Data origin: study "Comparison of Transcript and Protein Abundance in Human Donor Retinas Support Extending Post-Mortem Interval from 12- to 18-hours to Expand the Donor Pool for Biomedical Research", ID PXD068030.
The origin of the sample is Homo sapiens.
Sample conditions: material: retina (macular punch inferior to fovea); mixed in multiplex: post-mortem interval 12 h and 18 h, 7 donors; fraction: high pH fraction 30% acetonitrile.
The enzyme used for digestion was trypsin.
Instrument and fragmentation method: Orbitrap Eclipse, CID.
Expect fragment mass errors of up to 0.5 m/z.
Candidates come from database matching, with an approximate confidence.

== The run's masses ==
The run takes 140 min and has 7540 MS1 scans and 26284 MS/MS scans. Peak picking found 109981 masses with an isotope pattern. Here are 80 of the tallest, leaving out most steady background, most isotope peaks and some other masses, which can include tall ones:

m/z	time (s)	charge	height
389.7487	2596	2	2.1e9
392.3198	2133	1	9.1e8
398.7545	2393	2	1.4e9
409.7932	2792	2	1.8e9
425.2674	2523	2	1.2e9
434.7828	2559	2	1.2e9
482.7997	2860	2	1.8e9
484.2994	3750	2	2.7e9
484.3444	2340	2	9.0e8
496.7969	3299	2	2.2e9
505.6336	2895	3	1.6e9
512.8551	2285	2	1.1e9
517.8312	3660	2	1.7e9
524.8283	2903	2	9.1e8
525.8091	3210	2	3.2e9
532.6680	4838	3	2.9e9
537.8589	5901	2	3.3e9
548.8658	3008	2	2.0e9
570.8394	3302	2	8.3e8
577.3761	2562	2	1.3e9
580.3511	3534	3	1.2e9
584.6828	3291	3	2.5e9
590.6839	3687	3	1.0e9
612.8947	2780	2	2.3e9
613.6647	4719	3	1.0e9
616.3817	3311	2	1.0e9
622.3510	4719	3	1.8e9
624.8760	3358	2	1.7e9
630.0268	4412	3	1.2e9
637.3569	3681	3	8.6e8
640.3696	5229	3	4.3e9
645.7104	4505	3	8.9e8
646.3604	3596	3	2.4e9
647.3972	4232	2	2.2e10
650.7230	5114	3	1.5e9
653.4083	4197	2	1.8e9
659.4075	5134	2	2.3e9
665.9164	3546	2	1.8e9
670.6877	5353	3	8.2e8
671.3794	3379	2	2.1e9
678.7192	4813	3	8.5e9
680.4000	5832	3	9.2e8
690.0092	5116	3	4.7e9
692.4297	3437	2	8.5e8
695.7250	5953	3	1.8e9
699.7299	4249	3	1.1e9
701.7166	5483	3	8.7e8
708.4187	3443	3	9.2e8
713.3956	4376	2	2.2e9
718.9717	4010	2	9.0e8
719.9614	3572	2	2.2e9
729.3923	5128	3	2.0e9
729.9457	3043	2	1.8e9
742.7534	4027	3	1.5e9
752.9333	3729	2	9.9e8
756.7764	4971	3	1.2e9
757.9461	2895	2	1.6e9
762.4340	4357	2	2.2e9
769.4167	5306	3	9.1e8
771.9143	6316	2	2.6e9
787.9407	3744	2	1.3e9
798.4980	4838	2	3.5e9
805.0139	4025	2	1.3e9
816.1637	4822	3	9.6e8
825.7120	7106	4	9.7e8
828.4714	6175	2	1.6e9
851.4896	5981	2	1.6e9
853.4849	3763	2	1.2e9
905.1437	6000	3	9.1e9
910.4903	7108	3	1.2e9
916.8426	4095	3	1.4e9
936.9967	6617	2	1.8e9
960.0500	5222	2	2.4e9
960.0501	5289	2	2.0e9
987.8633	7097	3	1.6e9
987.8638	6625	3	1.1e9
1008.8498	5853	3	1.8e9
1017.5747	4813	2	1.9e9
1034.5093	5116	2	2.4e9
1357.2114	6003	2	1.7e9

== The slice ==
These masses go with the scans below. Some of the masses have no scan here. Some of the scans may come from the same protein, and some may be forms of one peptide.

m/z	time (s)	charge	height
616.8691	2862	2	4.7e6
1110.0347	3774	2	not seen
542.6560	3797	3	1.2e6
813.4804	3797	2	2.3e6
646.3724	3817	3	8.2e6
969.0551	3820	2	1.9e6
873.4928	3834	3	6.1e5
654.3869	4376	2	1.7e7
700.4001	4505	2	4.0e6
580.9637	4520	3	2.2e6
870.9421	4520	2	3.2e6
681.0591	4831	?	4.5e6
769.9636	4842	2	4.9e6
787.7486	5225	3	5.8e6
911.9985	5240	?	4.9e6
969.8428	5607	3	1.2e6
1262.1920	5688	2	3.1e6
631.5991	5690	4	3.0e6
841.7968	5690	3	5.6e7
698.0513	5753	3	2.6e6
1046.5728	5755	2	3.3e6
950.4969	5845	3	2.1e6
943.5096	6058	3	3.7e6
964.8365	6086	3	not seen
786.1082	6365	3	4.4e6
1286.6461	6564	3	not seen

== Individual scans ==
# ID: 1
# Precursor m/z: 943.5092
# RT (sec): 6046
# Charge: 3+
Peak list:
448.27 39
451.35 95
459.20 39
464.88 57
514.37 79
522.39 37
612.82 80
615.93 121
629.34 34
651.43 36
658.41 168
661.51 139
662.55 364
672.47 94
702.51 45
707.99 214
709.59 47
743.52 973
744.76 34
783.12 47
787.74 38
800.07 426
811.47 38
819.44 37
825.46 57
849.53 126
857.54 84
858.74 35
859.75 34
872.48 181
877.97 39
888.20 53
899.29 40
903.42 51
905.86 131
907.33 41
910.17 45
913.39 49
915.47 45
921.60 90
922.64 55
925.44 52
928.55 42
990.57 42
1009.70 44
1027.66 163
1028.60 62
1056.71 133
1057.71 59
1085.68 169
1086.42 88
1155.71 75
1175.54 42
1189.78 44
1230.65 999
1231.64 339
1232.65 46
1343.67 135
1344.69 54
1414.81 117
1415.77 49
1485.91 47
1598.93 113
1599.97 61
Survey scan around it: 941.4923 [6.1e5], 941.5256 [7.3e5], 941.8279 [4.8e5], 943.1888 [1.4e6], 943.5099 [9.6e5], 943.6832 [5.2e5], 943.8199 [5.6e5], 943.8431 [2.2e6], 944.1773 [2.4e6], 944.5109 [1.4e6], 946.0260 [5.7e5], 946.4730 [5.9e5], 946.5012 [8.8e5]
Suggested sequence: (+304.21)-SVGLPVAVQC(+57.02)VALPWQEELC(+57.02)LR
ID confidence: good
Alternatives: none
Protein: Fatty-acid amide hydrolase 1 (FAAH, O00519)
Assigned peaks: 1230.65 is y9; 743.52 is b12(2+); 800.07 is b13(2+); 1231.64 is y9+i; 707.99 is y11(2+) or b11(2+); 658.41 is b10(2+); 1027.66 is b8; 661.51 is b4; 1343.67 is y10; 615.93 is y9(2+); 1414.81 is b11 or y11; 1598.93 is b13; 672.47 is y10(2+); 857.54 is b6; 1155.71 is b9; 1028.60 is b8+i; 1599.97 is b13+i; 1344.69 is y10+i; 1485.91 is b12; 1009.70 is b8-18; 928.55 is b7; 448.27 is y3; 819.44 is y6

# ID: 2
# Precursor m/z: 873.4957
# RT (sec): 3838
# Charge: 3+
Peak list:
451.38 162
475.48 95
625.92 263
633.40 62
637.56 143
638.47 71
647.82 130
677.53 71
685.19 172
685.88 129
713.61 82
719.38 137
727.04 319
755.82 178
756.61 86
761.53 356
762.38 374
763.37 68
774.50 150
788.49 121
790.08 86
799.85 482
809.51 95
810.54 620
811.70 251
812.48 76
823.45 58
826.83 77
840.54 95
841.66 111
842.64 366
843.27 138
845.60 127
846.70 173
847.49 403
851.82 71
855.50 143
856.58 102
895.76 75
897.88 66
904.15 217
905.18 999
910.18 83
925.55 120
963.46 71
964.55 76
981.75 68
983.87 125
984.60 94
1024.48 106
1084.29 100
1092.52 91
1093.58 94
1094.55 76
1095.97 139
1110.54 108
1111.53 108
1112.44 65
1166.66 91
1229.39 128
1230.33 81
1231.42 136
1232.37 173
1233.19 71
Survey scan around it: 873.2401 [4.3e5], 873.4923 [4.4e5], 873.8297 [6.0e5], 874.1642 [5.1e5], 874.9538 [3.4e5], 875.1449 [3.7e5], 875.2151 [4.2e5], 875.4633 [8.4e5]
Suggested sequence: (+304.21)-GLK(+304.21)PMDSN(+0.98)GLADPYVK(+304.21)
ID confidence: good
Alternatives: none
Protein: Rabphilin-3A (RPH3A, Q9Y2J0)
Assigned peaks: 905.18 is b12(2+); 810.54 is y4; 847.49 is b11(2+); 727.04 is b8(2+); 625.92 is b6(2+); 811.70 is y4+i; 755.82 is b9(2+); 685.19 is y10(2+); 451.38 is y1; 925.55 is y5; 475.48 is b2; 1166.66 is y8; 713.61 is y3

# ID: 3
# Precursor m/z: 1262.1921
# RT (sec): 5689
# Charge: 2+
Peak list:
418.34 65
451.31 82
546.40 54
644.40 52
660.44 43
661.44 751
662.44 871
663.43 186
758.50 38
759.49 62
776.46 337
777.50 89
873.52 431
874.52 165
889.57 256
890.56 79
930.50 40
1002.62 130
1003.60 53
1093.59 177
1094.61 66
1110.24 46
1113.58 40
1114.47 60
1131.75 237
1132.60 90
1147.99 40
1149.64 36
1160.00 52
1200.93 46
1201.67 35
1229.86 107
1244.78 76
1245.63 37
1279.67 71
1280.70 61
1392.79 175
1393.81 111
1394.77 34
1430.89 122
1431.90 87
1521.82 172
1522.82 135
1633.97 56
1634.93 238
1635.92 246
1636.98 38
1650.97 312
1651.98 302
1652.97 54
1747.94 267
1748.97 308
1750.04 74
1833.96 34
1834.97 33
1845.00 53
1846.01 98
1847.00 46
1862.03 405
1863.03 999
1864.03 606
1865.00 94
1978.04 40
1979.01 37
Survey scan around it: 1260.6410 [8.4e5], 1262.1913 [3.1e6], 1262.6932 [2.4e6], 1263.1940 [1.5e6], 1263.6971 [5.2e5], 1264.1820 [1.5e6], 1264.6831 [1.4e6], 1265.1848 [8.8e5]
Suggested sequence: (+304.21)-IQDPDGYWIEILNPNK(+304.21)
ID confidence: firm
Alternatives: none
Protein: Lactoylglutathione lyase (GLO1, Q04760)
Assigned peaks: 1863.03 is y13; 662.44 is y3; 661.44 is b3; 1864.03 is y13+i; 873.52 is b5; 1862.03 is b13; 776.46 is y4; 1650.97 is y11; 1748.97 is b12+i; 1651.98 is y11+i; 1747.94 is b12; 889.57 is y5; 1635.92 is b11+i; 1634.93 is b11; 1131.75 is y7; 663.43 is y3+i; 1093.59 is b7; 1392.79 is b9; 1521.82 is b10; 874.52 is b5+i; 1522.82 is b10+i; 1002.62 is y6; 1430.89 is y9; 1393.81 is b9+i; 1846.01 is y13-17; 1132.60 is y7+i; 777.50 is y4+i; 1431.90 is y9+i; 451.31 is y1; 890.56 is y5+i; 1244.78 is y8; 1279.67 is b8; 1094.61 is b7+i; 418.34 is b1; 759.49 is y4-17; 1280.70 is b8+i; 1633.97 is y11-17; 546.40 is b2; 1003.60 is y6+i; 1847.00 is y13-17+i; 1978.04 is y14; 930.50 is b6; 1245.63 is y8+i; 1979.01 is y14+i; 1833.96 is a13

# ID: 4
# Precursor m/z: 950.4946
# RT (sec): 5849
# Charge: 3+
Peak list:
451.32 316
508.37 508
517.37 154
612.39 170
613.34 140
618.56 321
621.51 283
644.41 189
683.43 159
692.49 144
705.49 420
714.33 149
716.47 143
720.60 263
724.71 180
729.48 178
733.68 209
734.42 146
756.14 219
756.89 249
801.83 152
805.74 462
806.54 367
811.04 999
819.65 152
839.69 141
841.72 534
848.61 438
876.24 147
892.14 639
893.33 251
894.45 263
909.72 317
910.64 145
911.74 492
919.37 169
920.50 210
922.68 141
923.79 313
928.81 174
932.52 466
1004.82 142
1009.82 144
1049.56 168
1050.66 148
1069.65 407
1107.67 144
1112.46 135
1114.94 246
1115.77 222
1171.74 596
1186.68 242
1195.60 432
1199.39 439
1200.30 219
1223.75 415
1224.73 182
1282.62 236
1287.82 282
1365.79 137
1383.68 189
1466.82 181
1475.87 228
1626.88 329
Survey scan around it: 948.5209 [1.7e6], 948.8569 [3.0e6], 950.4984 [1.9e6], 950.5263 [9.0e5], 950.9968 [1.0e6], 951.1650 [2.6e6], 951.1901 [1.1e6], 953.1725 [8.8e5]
Suggested sequence: (+304.21)-EVFLSNLEETC(+57.02)PMTC(+57.02)ILGK(+304.21)
ID confidence: firm
Alternatives: none
Protein: Protein polybromo-1 (PBRM1, Q86U86)
Assigned peaks: 1171.74 is b17(2+); 508.37 is y2; 1223.75 is y8; 1626.88 is b11; 451.32 is y1; 621.51 is y3; 894.45 is y5; 1114.94 is b16(2+); 1383.68 is y9; 1224.73 is y8+i; 1466.82 is b10; 928.81 is y13(2+); 612.39 is y8(2+); 1049.56 is b15-18(2+); 683.43 is b9(2+) or y9-18(2+); 1107.67 is b7; 692.49 is y9(2+); 716.47 is y4-18; 1365.79 is b9

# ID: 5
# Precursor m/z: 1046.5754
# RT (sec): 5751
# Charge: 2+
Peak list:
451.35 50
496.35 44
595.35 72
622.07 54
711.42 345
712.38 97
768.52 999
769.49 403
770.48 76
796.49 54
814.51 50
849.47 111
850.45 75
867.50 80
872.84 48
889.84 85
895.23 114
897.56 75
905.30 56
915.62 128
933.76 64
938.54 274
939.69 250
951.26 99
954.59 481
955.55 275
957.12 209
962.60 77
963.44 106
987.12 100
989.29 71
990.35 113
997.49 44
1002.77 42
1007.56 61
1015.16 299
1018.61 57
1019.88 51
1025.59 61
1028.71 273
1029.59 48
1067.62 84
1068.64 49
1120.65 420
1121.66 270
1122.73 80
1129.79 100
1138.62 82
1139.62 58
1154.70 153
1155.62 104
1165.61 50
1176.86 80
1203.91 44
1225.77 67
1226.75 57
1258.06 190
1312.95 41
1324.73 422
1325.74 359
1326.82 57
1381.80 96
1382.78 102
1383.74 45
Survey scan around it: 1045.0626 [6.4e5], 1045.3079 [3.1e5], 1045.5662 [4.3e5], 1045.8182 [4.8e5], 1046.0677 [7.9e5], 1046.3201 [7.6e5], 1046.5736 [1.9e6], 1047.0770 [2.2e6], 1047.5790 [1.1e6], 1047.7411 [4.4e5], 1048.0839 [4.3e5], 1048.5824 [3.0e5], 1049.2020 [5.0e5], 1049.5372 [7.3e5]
Suggested sequence: (+42.01)-ATPLAVNSAASLWGPYK(+304.21)
ID confidence: firm
Alternatives: none
Protein: Nuclear pore complex protein Nup205 (NUP205, Q92621)
Assigned peaks: 768.52 is y4; 954.59 is y5; 1324.73 is b13; 1120.65 is b12-18; 769.49 is y4+i; 1325.74 is b13+i; 711.42 is y3; 955.55 is y5+i; 938.54 is b10; 1154.70 is y7; 990.35 is y16(2+); 849.47 is b9-18; 1155.62 is y7+i; 1382.78 is b14+i; 712.38 is y3+i; 1381.80 is b14; 1067.62 is y6; 1138.62 is b12; 867.50 is b9; 595.35 is b6; 1225.77 is y8; 1025.59 is b11; 1007.56 is b11-18; 1139.62 is b12+i; 1226.75 is y8+i; 796.49 is b8; 451.35 is y1; 1068.64 is y6+i; 496.35 is b5

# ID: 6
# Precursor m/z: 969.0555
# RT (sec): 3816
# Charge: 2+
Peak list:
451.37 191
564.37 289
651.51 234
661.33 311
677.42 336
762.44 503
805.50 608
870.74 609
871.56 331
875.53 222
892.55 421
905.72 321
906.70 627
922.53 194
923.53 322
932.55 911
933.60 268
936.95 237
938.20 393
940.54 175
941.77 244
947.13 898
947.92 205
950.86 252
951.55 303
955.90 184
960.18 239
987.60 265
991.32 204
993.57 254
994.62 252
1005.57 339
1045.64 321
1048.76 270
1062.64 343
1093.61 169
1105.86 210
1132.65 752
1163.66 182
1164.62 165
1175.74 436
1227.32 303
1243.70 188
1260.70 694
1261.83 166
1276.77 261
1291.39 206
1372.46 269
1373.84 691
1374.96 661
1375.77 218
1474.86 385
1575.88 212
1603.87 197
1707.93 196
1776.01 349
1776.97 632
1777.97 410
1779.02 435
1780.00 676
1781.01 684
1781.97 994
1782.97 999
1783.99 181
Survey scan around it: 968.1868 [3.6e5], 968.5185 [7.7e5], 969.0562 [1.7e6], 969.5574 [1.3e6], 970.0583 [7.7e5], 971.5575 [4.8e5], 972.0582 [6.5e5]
Suggested sequence: (+304.21)-GTTLQSLGLTGGSATIR
ID confidence: firm
Alternatives: none
Protein: Tether containing UBX domain for GLUT4 (ASPSCR1, Q9BZE9)
Assigned peaks: 932.55 is y10; 1132.65 is y12; 1260.70 is y13; 1373.84 is y14; 1374.96 is y14+i; 805.50 is b5; 762.44 is y8; 1175.74 is b9; 892.55 is b6; 1474.86 is y15; 1062.64 is b8; 1005.57 is b7; 677.42 is b4; 1045.64 is y11; 661.33 is y7; 564.37 is b3; 933.60 is y10+i; 987.60 is b7-18; 1276.77 is b10; 960.18 is precursor-18(2+); 875.53 is y9 or b6-17; 1575.88 is y16; 1243.70 is y13-17; 1261.83 is y13+i

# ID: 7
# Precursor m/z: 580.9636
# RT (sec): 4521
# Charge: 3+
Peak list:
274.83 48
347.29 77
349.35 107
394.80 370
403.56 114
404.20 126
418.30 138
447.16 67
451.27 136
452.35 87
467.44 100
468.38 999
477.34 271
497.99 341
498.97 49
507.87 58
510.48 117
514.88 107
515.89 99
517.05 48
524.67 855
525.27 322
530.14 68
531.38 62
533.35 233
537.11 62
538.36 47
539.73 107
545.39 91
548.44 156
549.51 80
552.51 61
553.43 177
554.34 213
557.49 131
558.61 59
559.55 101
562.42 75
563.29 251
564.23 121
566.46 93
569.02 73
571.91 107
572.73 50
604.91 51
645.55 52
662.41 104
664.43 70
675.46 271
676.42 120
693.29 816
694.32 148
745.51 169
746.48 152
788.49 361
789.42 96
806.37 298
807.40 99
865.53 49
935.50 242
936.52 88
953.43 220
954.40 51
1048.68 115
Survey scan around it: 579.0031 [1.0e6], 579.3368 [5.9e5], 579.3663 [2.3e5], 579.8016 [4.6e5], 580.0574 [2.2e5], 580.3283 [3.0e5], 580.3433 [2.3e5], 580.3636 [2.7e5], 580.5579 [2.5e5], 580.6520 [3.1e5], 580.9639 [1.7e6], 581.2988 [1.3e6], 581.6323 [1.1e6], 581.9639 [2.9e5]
Suggested sequence: (+304.21)-LPC(+57.02)IFIC(+57.02)ENN(+0.98)R
ID confidence: good
Alternatives: (+304.21)-LPC(+57.02)IFIC(+57.02)EN(+0.98)NR (speculative)
Localization is not certain.
Protein: Pyruvate dehydrogenase E1 component subunit alpha, somatic form, mitochondrial (PDHA1, P08559)
Assigned peaks (top candidate): 468.38 is b5(2+); 524.67 is b6(2+) or y8-18(2+); 693.29 is y5; 394.80 is b4(2+) or y6-18(2+); 788.49 is b4; 806.37 is y6; 477.34 is y7(2+); 675.46 is b3; 935.50 is b5; 533.35 is y4; 953.43 is y7; 694.32 is y5+i; 418.30 is b1; 404.20 is y3; 676.42 is b3+i; 1048.68 is b6; 662.41 is y10(2+); 807.40 is y6+i; 789.42 is b4+i; 936.52 is b5+i; 347.29 is y5(2+); 954.40 is y7+i

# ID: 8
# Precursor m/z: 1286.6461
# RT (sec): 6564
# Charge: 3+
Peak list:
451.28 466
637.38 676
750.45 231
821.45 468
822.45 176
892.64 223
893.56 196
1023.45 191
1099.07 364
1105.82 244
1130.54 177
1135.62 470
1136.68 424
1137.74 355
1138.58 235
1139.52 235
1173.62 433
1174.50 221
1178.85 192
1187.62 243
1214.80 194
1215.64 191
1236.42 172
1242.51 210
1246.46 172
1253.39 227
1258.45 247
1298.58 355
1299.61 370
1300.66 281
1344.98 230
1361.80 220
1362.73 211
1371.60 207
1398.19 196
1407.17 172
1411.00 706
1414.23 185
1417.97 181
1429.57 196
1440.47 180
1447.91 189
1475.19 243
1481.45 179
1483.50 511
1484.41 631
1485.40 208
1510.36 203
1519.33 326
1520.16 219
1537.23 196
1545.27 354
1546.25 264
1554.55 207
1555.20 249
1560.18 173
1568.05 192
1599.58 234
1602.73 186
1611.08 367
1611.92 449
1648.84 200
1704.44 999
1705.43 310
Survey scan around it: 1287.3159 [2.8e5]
Suggested sequence: (+304.21)-DEVC(+57.02)LTLYGDGAAN(+0.98)QGQIFEAYNMAALWK(+304.21)
ID confidence: speculative
Alternatives: (+304.21)-DEVC(+57.02)LTLYGDGAANQGQIFEAYNMAALWK(+304.21) at M+1 (speculative); (+304.21)-DEVC(+57.02)LTLYGDGAANQ(+0.98)GQIFEAYNMAALWK(+304.21) (speculative); (+304.21)-DEVC(+57.02)LTLYGDGAANQGQ(+0.98)IFEAYNMAALWK(+304.21) (speculative)
Protein: Pyruvate dehydrogenase E1 component subunit alpha, somatic form, mitochondrial (PDHA1, P08559), if the peptide is right
Assigned peaks (top candidate): 1704.44 is b28(2+); 637.38 is y2; 1483.50 is b24(2+); 1135.62 is b7; 821.45 is y4; 451.28 is y1; 1136.68 is b7+i; 1611.08 is b27(2+); 1298.58 is b8; 1519.33 is b25(2+); 1300.66 is y8; 1555.20 is b26(2+); 750.45 is y3; 892.64 is y5 or b14(2+); 1371.60 is y9; 1510.36 is b25-18(2+); 1023.45 is y6; 1130.54 is y17(2+); 822.45 is y4+i

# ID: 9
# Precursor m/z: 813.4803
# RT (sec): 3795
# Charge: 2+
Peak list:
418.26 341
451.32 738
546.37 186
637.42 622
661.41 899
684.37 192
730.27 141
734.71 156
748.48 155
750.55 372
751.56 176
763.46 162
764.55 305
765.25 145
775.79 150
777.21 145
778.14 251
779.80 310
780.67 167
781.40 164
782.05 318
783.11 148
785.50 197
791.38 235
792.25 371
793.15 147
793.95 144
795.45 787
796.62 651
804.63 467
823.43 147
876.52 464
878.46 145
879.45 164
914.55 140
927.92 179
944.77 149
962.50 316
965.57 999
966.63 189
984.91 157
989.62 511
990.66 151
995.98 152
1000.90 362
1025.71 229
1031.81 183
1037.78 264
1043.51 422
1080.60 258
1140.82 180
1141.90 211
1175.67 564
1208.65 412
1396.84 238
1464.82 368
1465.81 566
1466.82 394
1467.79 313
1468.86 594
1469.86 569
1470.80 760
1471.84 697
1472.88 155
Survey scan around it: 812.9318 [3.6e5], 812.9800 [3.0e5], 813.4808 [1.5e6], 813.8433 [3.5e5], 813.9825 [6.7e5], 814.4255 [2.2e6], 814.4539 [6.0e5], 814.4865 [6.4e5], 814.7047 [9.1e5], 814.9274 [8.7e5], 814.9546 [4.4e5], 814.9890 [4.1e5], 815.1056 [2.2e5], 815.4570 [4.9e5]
Suggested sequence: (+304.21)-LQDSQLWK(+304.21)
ID confidence: firm
Alternatives: none
Protein: Nuclear pore complex protein Nup205 (NUP205, Q92621)
Assigned peaks: 965.57 is y5; 661.41 is b3; 451.32 is y1; 637.42 is y2; 1175.67 is b7; 989.62 is b6; 804.63 is precursor-18(2+); 876.52 is b5; 1208.65 is y7; 750.55 is y3; 418.26 is b1; 1080.60 is y6; 966.63 is y5+i; 546.37 is b2; 751.56 is y3+i; 748.48 is b4; 990.66 is b6+i; 878.46 is y4

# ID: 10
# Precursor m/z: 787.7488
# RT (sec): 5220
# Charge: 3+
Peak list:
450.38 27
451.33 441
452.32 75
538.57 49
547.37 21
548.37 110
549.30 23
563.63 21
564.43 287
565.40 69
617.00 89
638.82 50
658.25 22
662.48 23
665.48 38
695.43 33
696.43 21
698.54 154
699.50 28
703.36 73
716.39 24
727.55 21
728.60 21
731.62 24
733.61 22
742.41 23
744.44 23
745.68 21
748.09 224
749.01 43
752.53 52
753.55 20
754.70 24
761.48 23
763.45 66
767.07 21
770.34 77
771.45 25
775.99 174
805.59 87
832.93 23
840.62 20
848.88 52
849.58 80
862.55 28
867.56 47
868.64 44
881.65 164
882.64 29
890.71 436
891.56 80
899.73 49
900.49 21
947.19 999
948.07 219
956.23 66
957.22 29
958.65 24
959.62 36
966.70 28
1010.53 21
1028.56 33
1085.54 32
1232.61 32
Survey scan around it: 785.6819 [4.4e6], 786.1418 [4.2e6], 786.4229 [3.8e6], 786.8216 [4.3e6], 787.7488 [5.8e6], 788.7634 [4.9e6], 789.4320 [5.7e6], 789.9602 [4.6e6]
Suggested sequence: (+304.21)-YTDC(+57.02)LQFYVN(+0.98)STLK(+304.21)
ID confidence: firm
Alternatives: none
Protein: Isoform RTN1-C of Reticulon-1 (RTN1, Q16799-3) (or a close relative)
Assigned peaks: 947.19 is b13-18(2+) or y13(2+); 451.33 is y1; 890.71 is b12-18(2+); 564.43 is y2; 748.09 is b9(2+); 698.54 is b8(2+); 617.00 is b7(2+); 805.59 is b10(2+); 452.32 is y1+i; 752.53 is y4; 867.56 is y5; 665.48 is y3; 1232.61 is b7; 1085.54 is b6; 966.70 is y6; 753.55 is y4+i

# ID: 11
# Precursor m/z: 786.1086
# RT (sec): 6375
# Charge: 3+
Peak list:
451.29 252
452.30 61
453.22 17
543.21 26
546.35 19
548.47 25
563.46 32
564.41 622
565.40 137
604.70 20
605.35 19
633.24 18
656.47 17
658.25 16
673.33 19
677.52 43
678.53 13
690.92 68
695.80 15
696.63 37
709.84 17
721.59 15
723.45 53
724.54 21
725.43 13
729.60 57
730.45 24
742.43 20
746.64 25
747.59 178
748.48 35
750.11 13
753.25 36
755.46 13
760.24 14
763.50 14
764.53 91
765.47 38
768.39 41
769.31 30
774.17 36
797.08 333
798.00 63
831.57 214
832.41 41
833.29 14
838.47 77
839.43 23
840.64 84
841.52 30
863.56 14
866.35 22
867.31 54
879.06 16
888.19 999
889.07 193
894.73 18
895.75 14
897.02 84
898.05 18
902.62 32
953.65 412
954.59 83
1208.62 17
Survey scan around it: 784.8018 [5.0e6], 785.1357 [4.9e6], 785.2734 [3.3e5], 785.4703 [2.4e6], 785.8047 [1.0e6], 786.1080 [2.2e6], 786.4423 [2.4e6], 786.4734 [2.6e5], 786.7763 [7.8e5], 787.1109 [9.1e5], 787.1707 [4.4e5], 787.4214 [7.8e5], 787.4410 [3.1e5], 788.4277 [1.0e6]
Suggested sequence: (+304.21)-GDFVDPC(+57.02)LGDLVSILK(+304.21)
ID confidence: firm
Alternatives: none
Protein: Fatty-acid amide hydrolase 1 (FAAH, O00519)
Assigned peaks: 888.19 is b14-18(2+); 564.41 is y2; 953.65 is b15(2+); 797.08 is b12(2+); 451.29 is y1; 831.57 is b13-18(2+); 747.59 is b11(2+) or y4-17; 565.40 is y2+i; 764.53 is y4; 897.02 is b14(2+); 840.64 is b13(2+); 838.47 is b5; 690.92 is b10(2+); 452.30 is y1+i; 723.45 is b4; 677.52 is y3; 765.47 is y4+i; 839.43 is b5+i; 724.54 is b4+i; 1208.62 is b8; 678.53 is y3+i

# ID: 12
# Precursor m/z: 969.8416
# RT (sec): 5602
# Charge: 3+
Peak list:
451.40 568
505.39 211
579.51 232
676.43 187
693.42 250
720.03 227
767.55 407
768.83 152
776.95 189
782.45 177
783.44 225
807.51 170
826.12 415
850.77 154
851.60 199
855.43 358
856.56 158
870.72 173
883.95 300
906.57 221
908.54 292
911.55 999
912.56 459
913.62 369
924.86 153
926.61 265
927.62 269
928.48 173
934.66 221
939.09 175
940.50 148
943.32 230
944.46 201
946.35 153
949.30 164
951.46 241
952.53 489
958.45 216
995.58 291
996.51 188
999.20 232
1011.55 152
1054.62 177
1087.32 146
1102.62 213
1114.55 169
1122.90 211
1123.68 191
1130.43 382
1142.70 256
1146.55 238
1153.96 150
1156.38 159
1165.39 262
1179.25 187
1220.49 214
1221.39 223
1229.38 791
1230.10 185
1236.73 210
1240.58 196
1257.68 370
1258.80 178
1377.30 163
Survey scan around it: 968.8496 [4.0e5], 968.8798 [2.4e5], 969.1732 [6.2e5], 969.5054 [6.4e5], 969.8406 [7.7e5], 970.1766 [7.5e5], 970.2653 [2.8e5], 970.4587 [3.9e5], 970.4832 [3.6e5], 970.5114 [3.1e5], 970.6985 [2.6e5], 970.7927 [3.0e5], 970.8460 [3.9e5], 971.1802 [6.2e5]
Suggested sequence: (+304.21)-AM(+15.99)FLQPDLDSLVDFSTNNQK(+304.21)
ID confidence: firm
Alternatives: none
Protein: Myb-binding protein 1A (MYBBP1A, Q9BQG0)
Assigned peaks: 911.55 is b5; 1229.38 is b19(2+); 451.40 is y1; 912.56 is b5+i; 826.12 is b12(2+); 767.55 is b11-18(2+); 1257.68 is y8; 883.95 is b13(2+); 908.54 is y5; 995.58 is y6; 1165.39 is b18(2+); 1142.70 is y7; 693.42 is y3; 579.51 is y2; 999.20 is y15(2+); 720.03 is b10(2+); 783.44 is b4; 1236.73 is b8; 996.51 is y6+i; 676.43 is y3-17 or b9(2+); 1258.80 is y8+i; 807.51 is y4

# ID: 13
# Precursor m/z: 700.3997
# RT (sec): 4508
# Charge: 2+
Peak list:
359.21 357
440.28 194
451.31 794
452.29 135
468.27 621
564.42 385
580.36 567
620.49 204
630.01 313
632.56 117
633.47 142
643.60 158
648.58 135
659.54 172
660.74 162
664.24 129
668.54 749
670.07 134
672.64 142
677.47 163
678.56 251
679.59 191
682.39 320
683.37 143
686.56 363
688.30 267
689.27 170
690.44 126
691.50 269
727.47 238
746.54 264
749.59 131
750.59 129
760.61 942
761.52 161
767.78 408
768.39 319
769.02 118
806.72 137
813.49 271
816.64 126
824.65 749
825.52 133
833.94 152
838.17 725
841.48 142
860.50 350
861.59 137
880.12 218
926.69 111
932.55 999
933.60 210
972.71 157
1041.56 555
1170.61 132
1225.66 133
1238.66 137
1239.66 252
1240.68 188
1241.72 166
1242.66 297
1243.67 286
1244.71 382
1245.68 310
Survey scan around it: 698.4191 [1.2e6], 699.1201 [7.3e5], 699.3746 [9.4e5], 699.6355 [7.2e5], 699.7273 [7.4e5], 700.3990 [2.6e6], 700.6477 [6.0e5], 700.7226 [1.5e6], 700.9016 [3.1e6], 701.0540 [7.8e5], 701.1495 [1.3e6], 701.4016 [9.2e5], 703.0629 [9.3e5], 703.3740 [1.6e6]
Suggested sequence: (+304.21)-YPTFIDALR
ID confidence: fair
Alternatives: none
Protein: Pescadillo homolog (PES1, O00541), if the peptide is right
Assigned peaks: 932.55 is y8; 468.27 is b1; 1041.56 is b6; 359.21 is y3; 813.49 is b4; 691.50 is precursor-18(2+); 933.60 is y8+i; 440.28 is a1; 1225.66 is b8

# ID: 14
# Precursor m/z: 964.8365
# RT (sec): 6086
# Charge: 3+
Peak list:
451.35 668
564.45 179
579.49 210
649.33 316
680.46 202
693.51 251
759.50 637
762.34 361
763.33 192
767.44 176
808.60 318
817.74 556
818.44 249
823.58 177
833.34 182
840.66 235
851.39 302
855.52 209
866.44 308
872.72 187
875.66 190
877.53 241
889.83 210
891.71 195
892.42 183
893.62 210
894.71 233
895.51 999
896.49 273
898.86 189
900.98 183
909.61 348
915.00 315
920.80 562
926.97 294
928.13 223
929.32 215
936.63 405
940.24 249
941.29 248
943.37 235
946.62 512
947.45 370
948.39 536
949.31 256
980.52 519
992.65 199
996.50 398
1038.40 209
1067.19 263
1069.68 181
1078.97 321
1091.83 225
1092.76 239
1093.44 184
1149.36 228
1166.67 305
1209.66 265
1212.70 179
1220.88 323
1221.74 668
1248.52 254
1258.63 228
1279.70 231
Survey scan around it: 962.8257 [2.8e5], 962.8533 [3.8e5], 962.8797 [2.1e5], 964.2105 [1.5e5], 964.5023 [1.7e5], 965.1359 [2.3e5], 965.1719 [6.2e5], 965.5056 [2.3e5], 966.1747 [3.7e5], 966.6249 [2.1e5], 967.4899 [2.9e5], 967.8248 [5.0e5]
Against scan 12, this peptide measures about 15.02 Da lighter. Shared peaks include that scan's y1, y2 and y3. Shifted by that mass, divided by the ion's charge: that scan's b19(2+) to 1221.74.
Suggested sequence: (+304.21)-AMFLQPDLDSLVDFSTN(+0.98)NQK(+304.21)
ID confidence: fair
Alternatives: (+304.21)-AMFLQPDLDSLVDFSTNN(+0.98)QK(+304.21) (speculative)
Localization is not certain.
Protein: Myb-binding protein 1A (MYBBP1A, Q9BQG0)
Assigned peaks (top candidate): 895.51 is b5; 1221.74 is b19(2+); 451.35 is y1; 759.50 is b11-18(2+); 996.50 is y6; 909.61 is y5; 1220.88 is b8; 808.60 is y4; 896.49 is b5+i; 693.51 is y3; 940.24 is b14-18(2+); 877.53 is b5-18; 1258.63 is y8; 1091.83 is b17-18(2+); 579.49 is y2; 893.62 is y13(2+); 992.65 is b6 or b15(2+); 875.66 is b13(2+); 1212.70 is b19-18(2+); 767.44 is b4

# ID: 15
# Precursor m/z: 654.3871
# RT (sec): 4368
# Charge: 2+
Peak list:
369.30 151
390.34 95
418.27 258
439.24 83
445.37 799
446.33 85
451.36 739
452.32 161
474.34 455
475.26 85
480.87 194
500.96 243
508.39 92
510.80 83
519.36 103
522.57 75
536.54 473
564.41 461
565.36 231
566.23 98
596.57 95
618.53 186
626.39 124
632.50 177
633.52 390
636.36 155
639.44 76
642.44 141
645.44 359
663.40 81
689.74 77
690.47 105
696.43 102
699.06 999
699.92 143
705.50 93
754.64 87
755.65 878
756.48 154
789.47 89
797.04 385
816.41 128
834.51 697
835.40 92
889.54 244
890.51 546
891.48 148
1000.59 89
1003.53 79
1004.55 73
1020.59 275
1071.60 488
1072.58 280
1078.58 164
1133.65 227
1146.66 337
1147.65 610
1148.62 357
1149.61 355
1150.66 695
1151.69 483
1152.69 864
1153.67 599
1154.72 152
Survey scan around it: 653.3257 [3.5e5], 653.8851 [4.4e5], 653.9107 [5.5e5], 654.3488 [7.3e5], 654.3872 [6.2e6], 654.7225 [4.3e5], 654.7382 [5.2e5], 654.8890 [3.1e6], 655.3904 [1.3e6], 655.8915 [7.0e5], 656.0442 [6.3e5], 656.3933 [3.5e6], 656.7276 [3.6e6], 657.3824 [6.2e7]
Suggested sequence: (+304.21)-LTVSEWLR
ID confidence: firm
Alternatives: none
Protein: CDGSH iron-sulfur domain-containing protein 2 (CISD2, Q8N5K1)
Assigned peaks: 834.51 is b5; 890.51 is y7; 474.34 is y3; 645.44 is precursor-18(2+); 1020.59 is b6; 418.27 is b1; 1133.65 is b7; 618.53 is b3; 891.48 is y7+i; 816.41 is b5-18; 690.47 is y5; 519.36 is b2; 390.34 is a1; 705.50 is b4; 835.40 is b5+i; 789.47 is y6; 475.26 is y3+i; 1003.53 is b6-17

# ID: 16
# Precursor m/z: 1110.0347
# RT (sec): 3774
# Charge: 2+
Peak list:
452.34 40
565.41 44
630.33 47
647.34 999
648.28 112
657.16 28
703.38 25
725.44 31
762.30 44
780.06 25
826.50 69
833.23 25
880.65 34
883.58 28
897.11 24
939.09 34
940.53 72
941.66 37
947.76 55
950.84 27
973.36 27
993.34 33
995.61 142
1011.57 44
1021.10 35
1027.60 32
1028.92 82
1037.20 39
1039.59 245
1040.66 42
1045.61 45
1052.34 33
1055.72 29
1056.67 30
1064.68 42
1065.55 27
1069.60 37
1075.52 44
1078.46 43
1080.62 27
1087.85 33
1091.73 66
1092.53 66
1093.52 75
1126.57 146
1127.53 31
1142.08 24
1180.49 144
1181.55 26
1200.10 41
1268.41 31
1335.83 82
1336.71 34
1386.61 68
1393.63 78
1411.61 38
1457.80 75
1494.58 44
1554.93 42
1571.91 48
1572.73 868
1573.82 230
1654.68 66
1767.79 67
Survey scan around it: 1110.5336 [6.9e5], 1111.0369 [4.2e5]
Suggested sequence: (+304.21)-FLC(+57.02)TGGVSPYADPNTC(+57.02)R
ID confidence: firm
Alternatives: none
Protein: Complement factor B (CFB, P00751)
Assigned peaks: 647.34 is y5; 1572.73 is b12; 1039.59 is b7; 1573.82 is b12+i; 1126.57 is b8; 1180.49 is y10; 648.28 is y5+i; 1393.63 is y13; 1093.52 is y9; 1457.80 is b11; 940.53 is b6; 826.50 is b4; 1386.61 is b10; 1767.79 is y16; 1654.68 is y15; 630.33 is y5-17; 565.41 is b2; 762.30 is y6; 1075.52 is y9-18; 1011.57 is a7; 1040.66 is b7+i; 452.34 is b1; 941.66 is b6+i; 1127.53 is b8+i; 725.44 is b3; 883.58 is b5; 1181.55 is y10+i; 833.23 is y7

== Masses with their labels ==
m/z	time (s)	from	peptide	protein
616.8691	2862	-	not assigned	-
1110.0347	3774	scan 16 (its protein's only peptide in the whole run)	(+304.21)-FLC(+57.02)TGGVSPYADPNTC(+57.02)R	CFB (rests on one peptide)
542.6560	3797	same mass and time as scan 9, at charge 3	(+304.21)-LQDSQLWK(+304.21)	NUP205
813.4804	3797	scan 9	(+304.21)-LQDSQLWK(+304.21)	NUP205
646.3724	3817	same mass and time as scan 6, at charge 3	(+304.21)-GTTLQSLGLTGGSATIR	ASPSCR1
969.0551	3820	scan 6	(+304.21)-GTTLQSLGLTGGSATIR	ASPSCR1
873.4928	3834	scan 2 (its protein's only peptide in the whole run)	(+304.21)-GLK(+304.21)PMDSN(+0.98)GLADPYVK(+304.21)	RPH3A (rests on one peptide)
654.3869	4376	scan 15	(+304.21)-LTVSEWLR	CISD2
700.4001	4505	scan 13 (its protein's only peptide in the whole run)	(+304.21)-YPTFIDALR (uncertain)	PES1, if the peptide is right (rests on one peptide)
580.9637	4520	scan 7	(+304.21)-LPC(+57.02)IFIC(+57.02)ENN(+0.98)R (site uncertain)	PDHA1
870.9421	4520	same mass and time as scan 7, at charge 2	(+304.21)-LPC(+57.02)IFIC(+57.02)ENN(+0.98)R (site uncertain)	PDHA1
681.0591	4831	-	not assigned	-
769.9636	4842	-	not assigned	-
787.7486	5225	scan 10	(+304.21)-YTDC(+57.02)LQFYVN(+0.98)STLK(+304.21)	RTN1 (or a close relative)
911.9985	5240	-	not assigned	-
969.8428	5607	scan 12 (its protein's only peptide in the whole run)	(+304.21)-AM(+15.99)FLQPDLDSLVDFSTNNQK(+304.21)	MYBBP1A (rests on one peptide)
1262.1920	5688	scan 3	(+304.21)-IQDPDGYWIEILNPNK(+304.21)	GLO1
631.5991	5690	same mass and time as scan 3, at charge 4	(+304.21)-IQDPDGYWIEILNPNK(+304.21)	GLO1
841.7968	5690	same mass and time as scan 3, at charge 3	(+304.21)-IQDPDGYWIEILNPNK(+304.21)	GLO1
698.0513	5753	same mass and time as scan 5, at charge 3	(+42.01)-ATPLAVNSAASLWGPYK(+304.21)	NUP205
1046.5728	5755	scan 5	(+42.01)-ATPLAVNSAASLWGPYK(+304.21)	NUP205
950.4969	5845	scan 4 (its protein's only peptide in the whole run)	(+304.21)-EVFLSNLEETC(+57.02)PMTC(+57.02)ILGK(+304.21)	PBRM1 (rests on one peptide)
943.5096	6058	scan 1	(+304.21)-SVGLPVAVQC(+57.02)VALPWQEELC(+57.02)LR	FAAH
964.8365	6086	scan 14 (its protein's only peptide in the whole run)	(+304.21)-AMFLQPDLDSLVDFSTN(+0.98)NQK(+304.21) (site uncertain)	MYBBP1A (rests on one peptide)
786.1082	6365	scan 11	(+304.21)-GDFVDPC(+57.02)LGDLVSILK(+304.21)	FAAH
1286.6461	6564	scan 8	(+304.21)-DEVC(+57.02)LTLYGDGAAN(+0.98)QGQIFEAYNMAALWK(+304.21) (only a guess)	PDHA1, if the peptide is right

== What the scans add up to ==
- Scans 1 and 11: 2 peptides of Fatty-acid amide hydrolase 1 (FAAH, O00519). These scans cover residues 394-409 and 542-563 of its 579 residues.
- Scans 5 and 9: 2 peptides of Nuclear pore complex protein Nup205 (NUP205, Q92621). These scans cover residues 2-18 and 314-321 of its 2012 residues.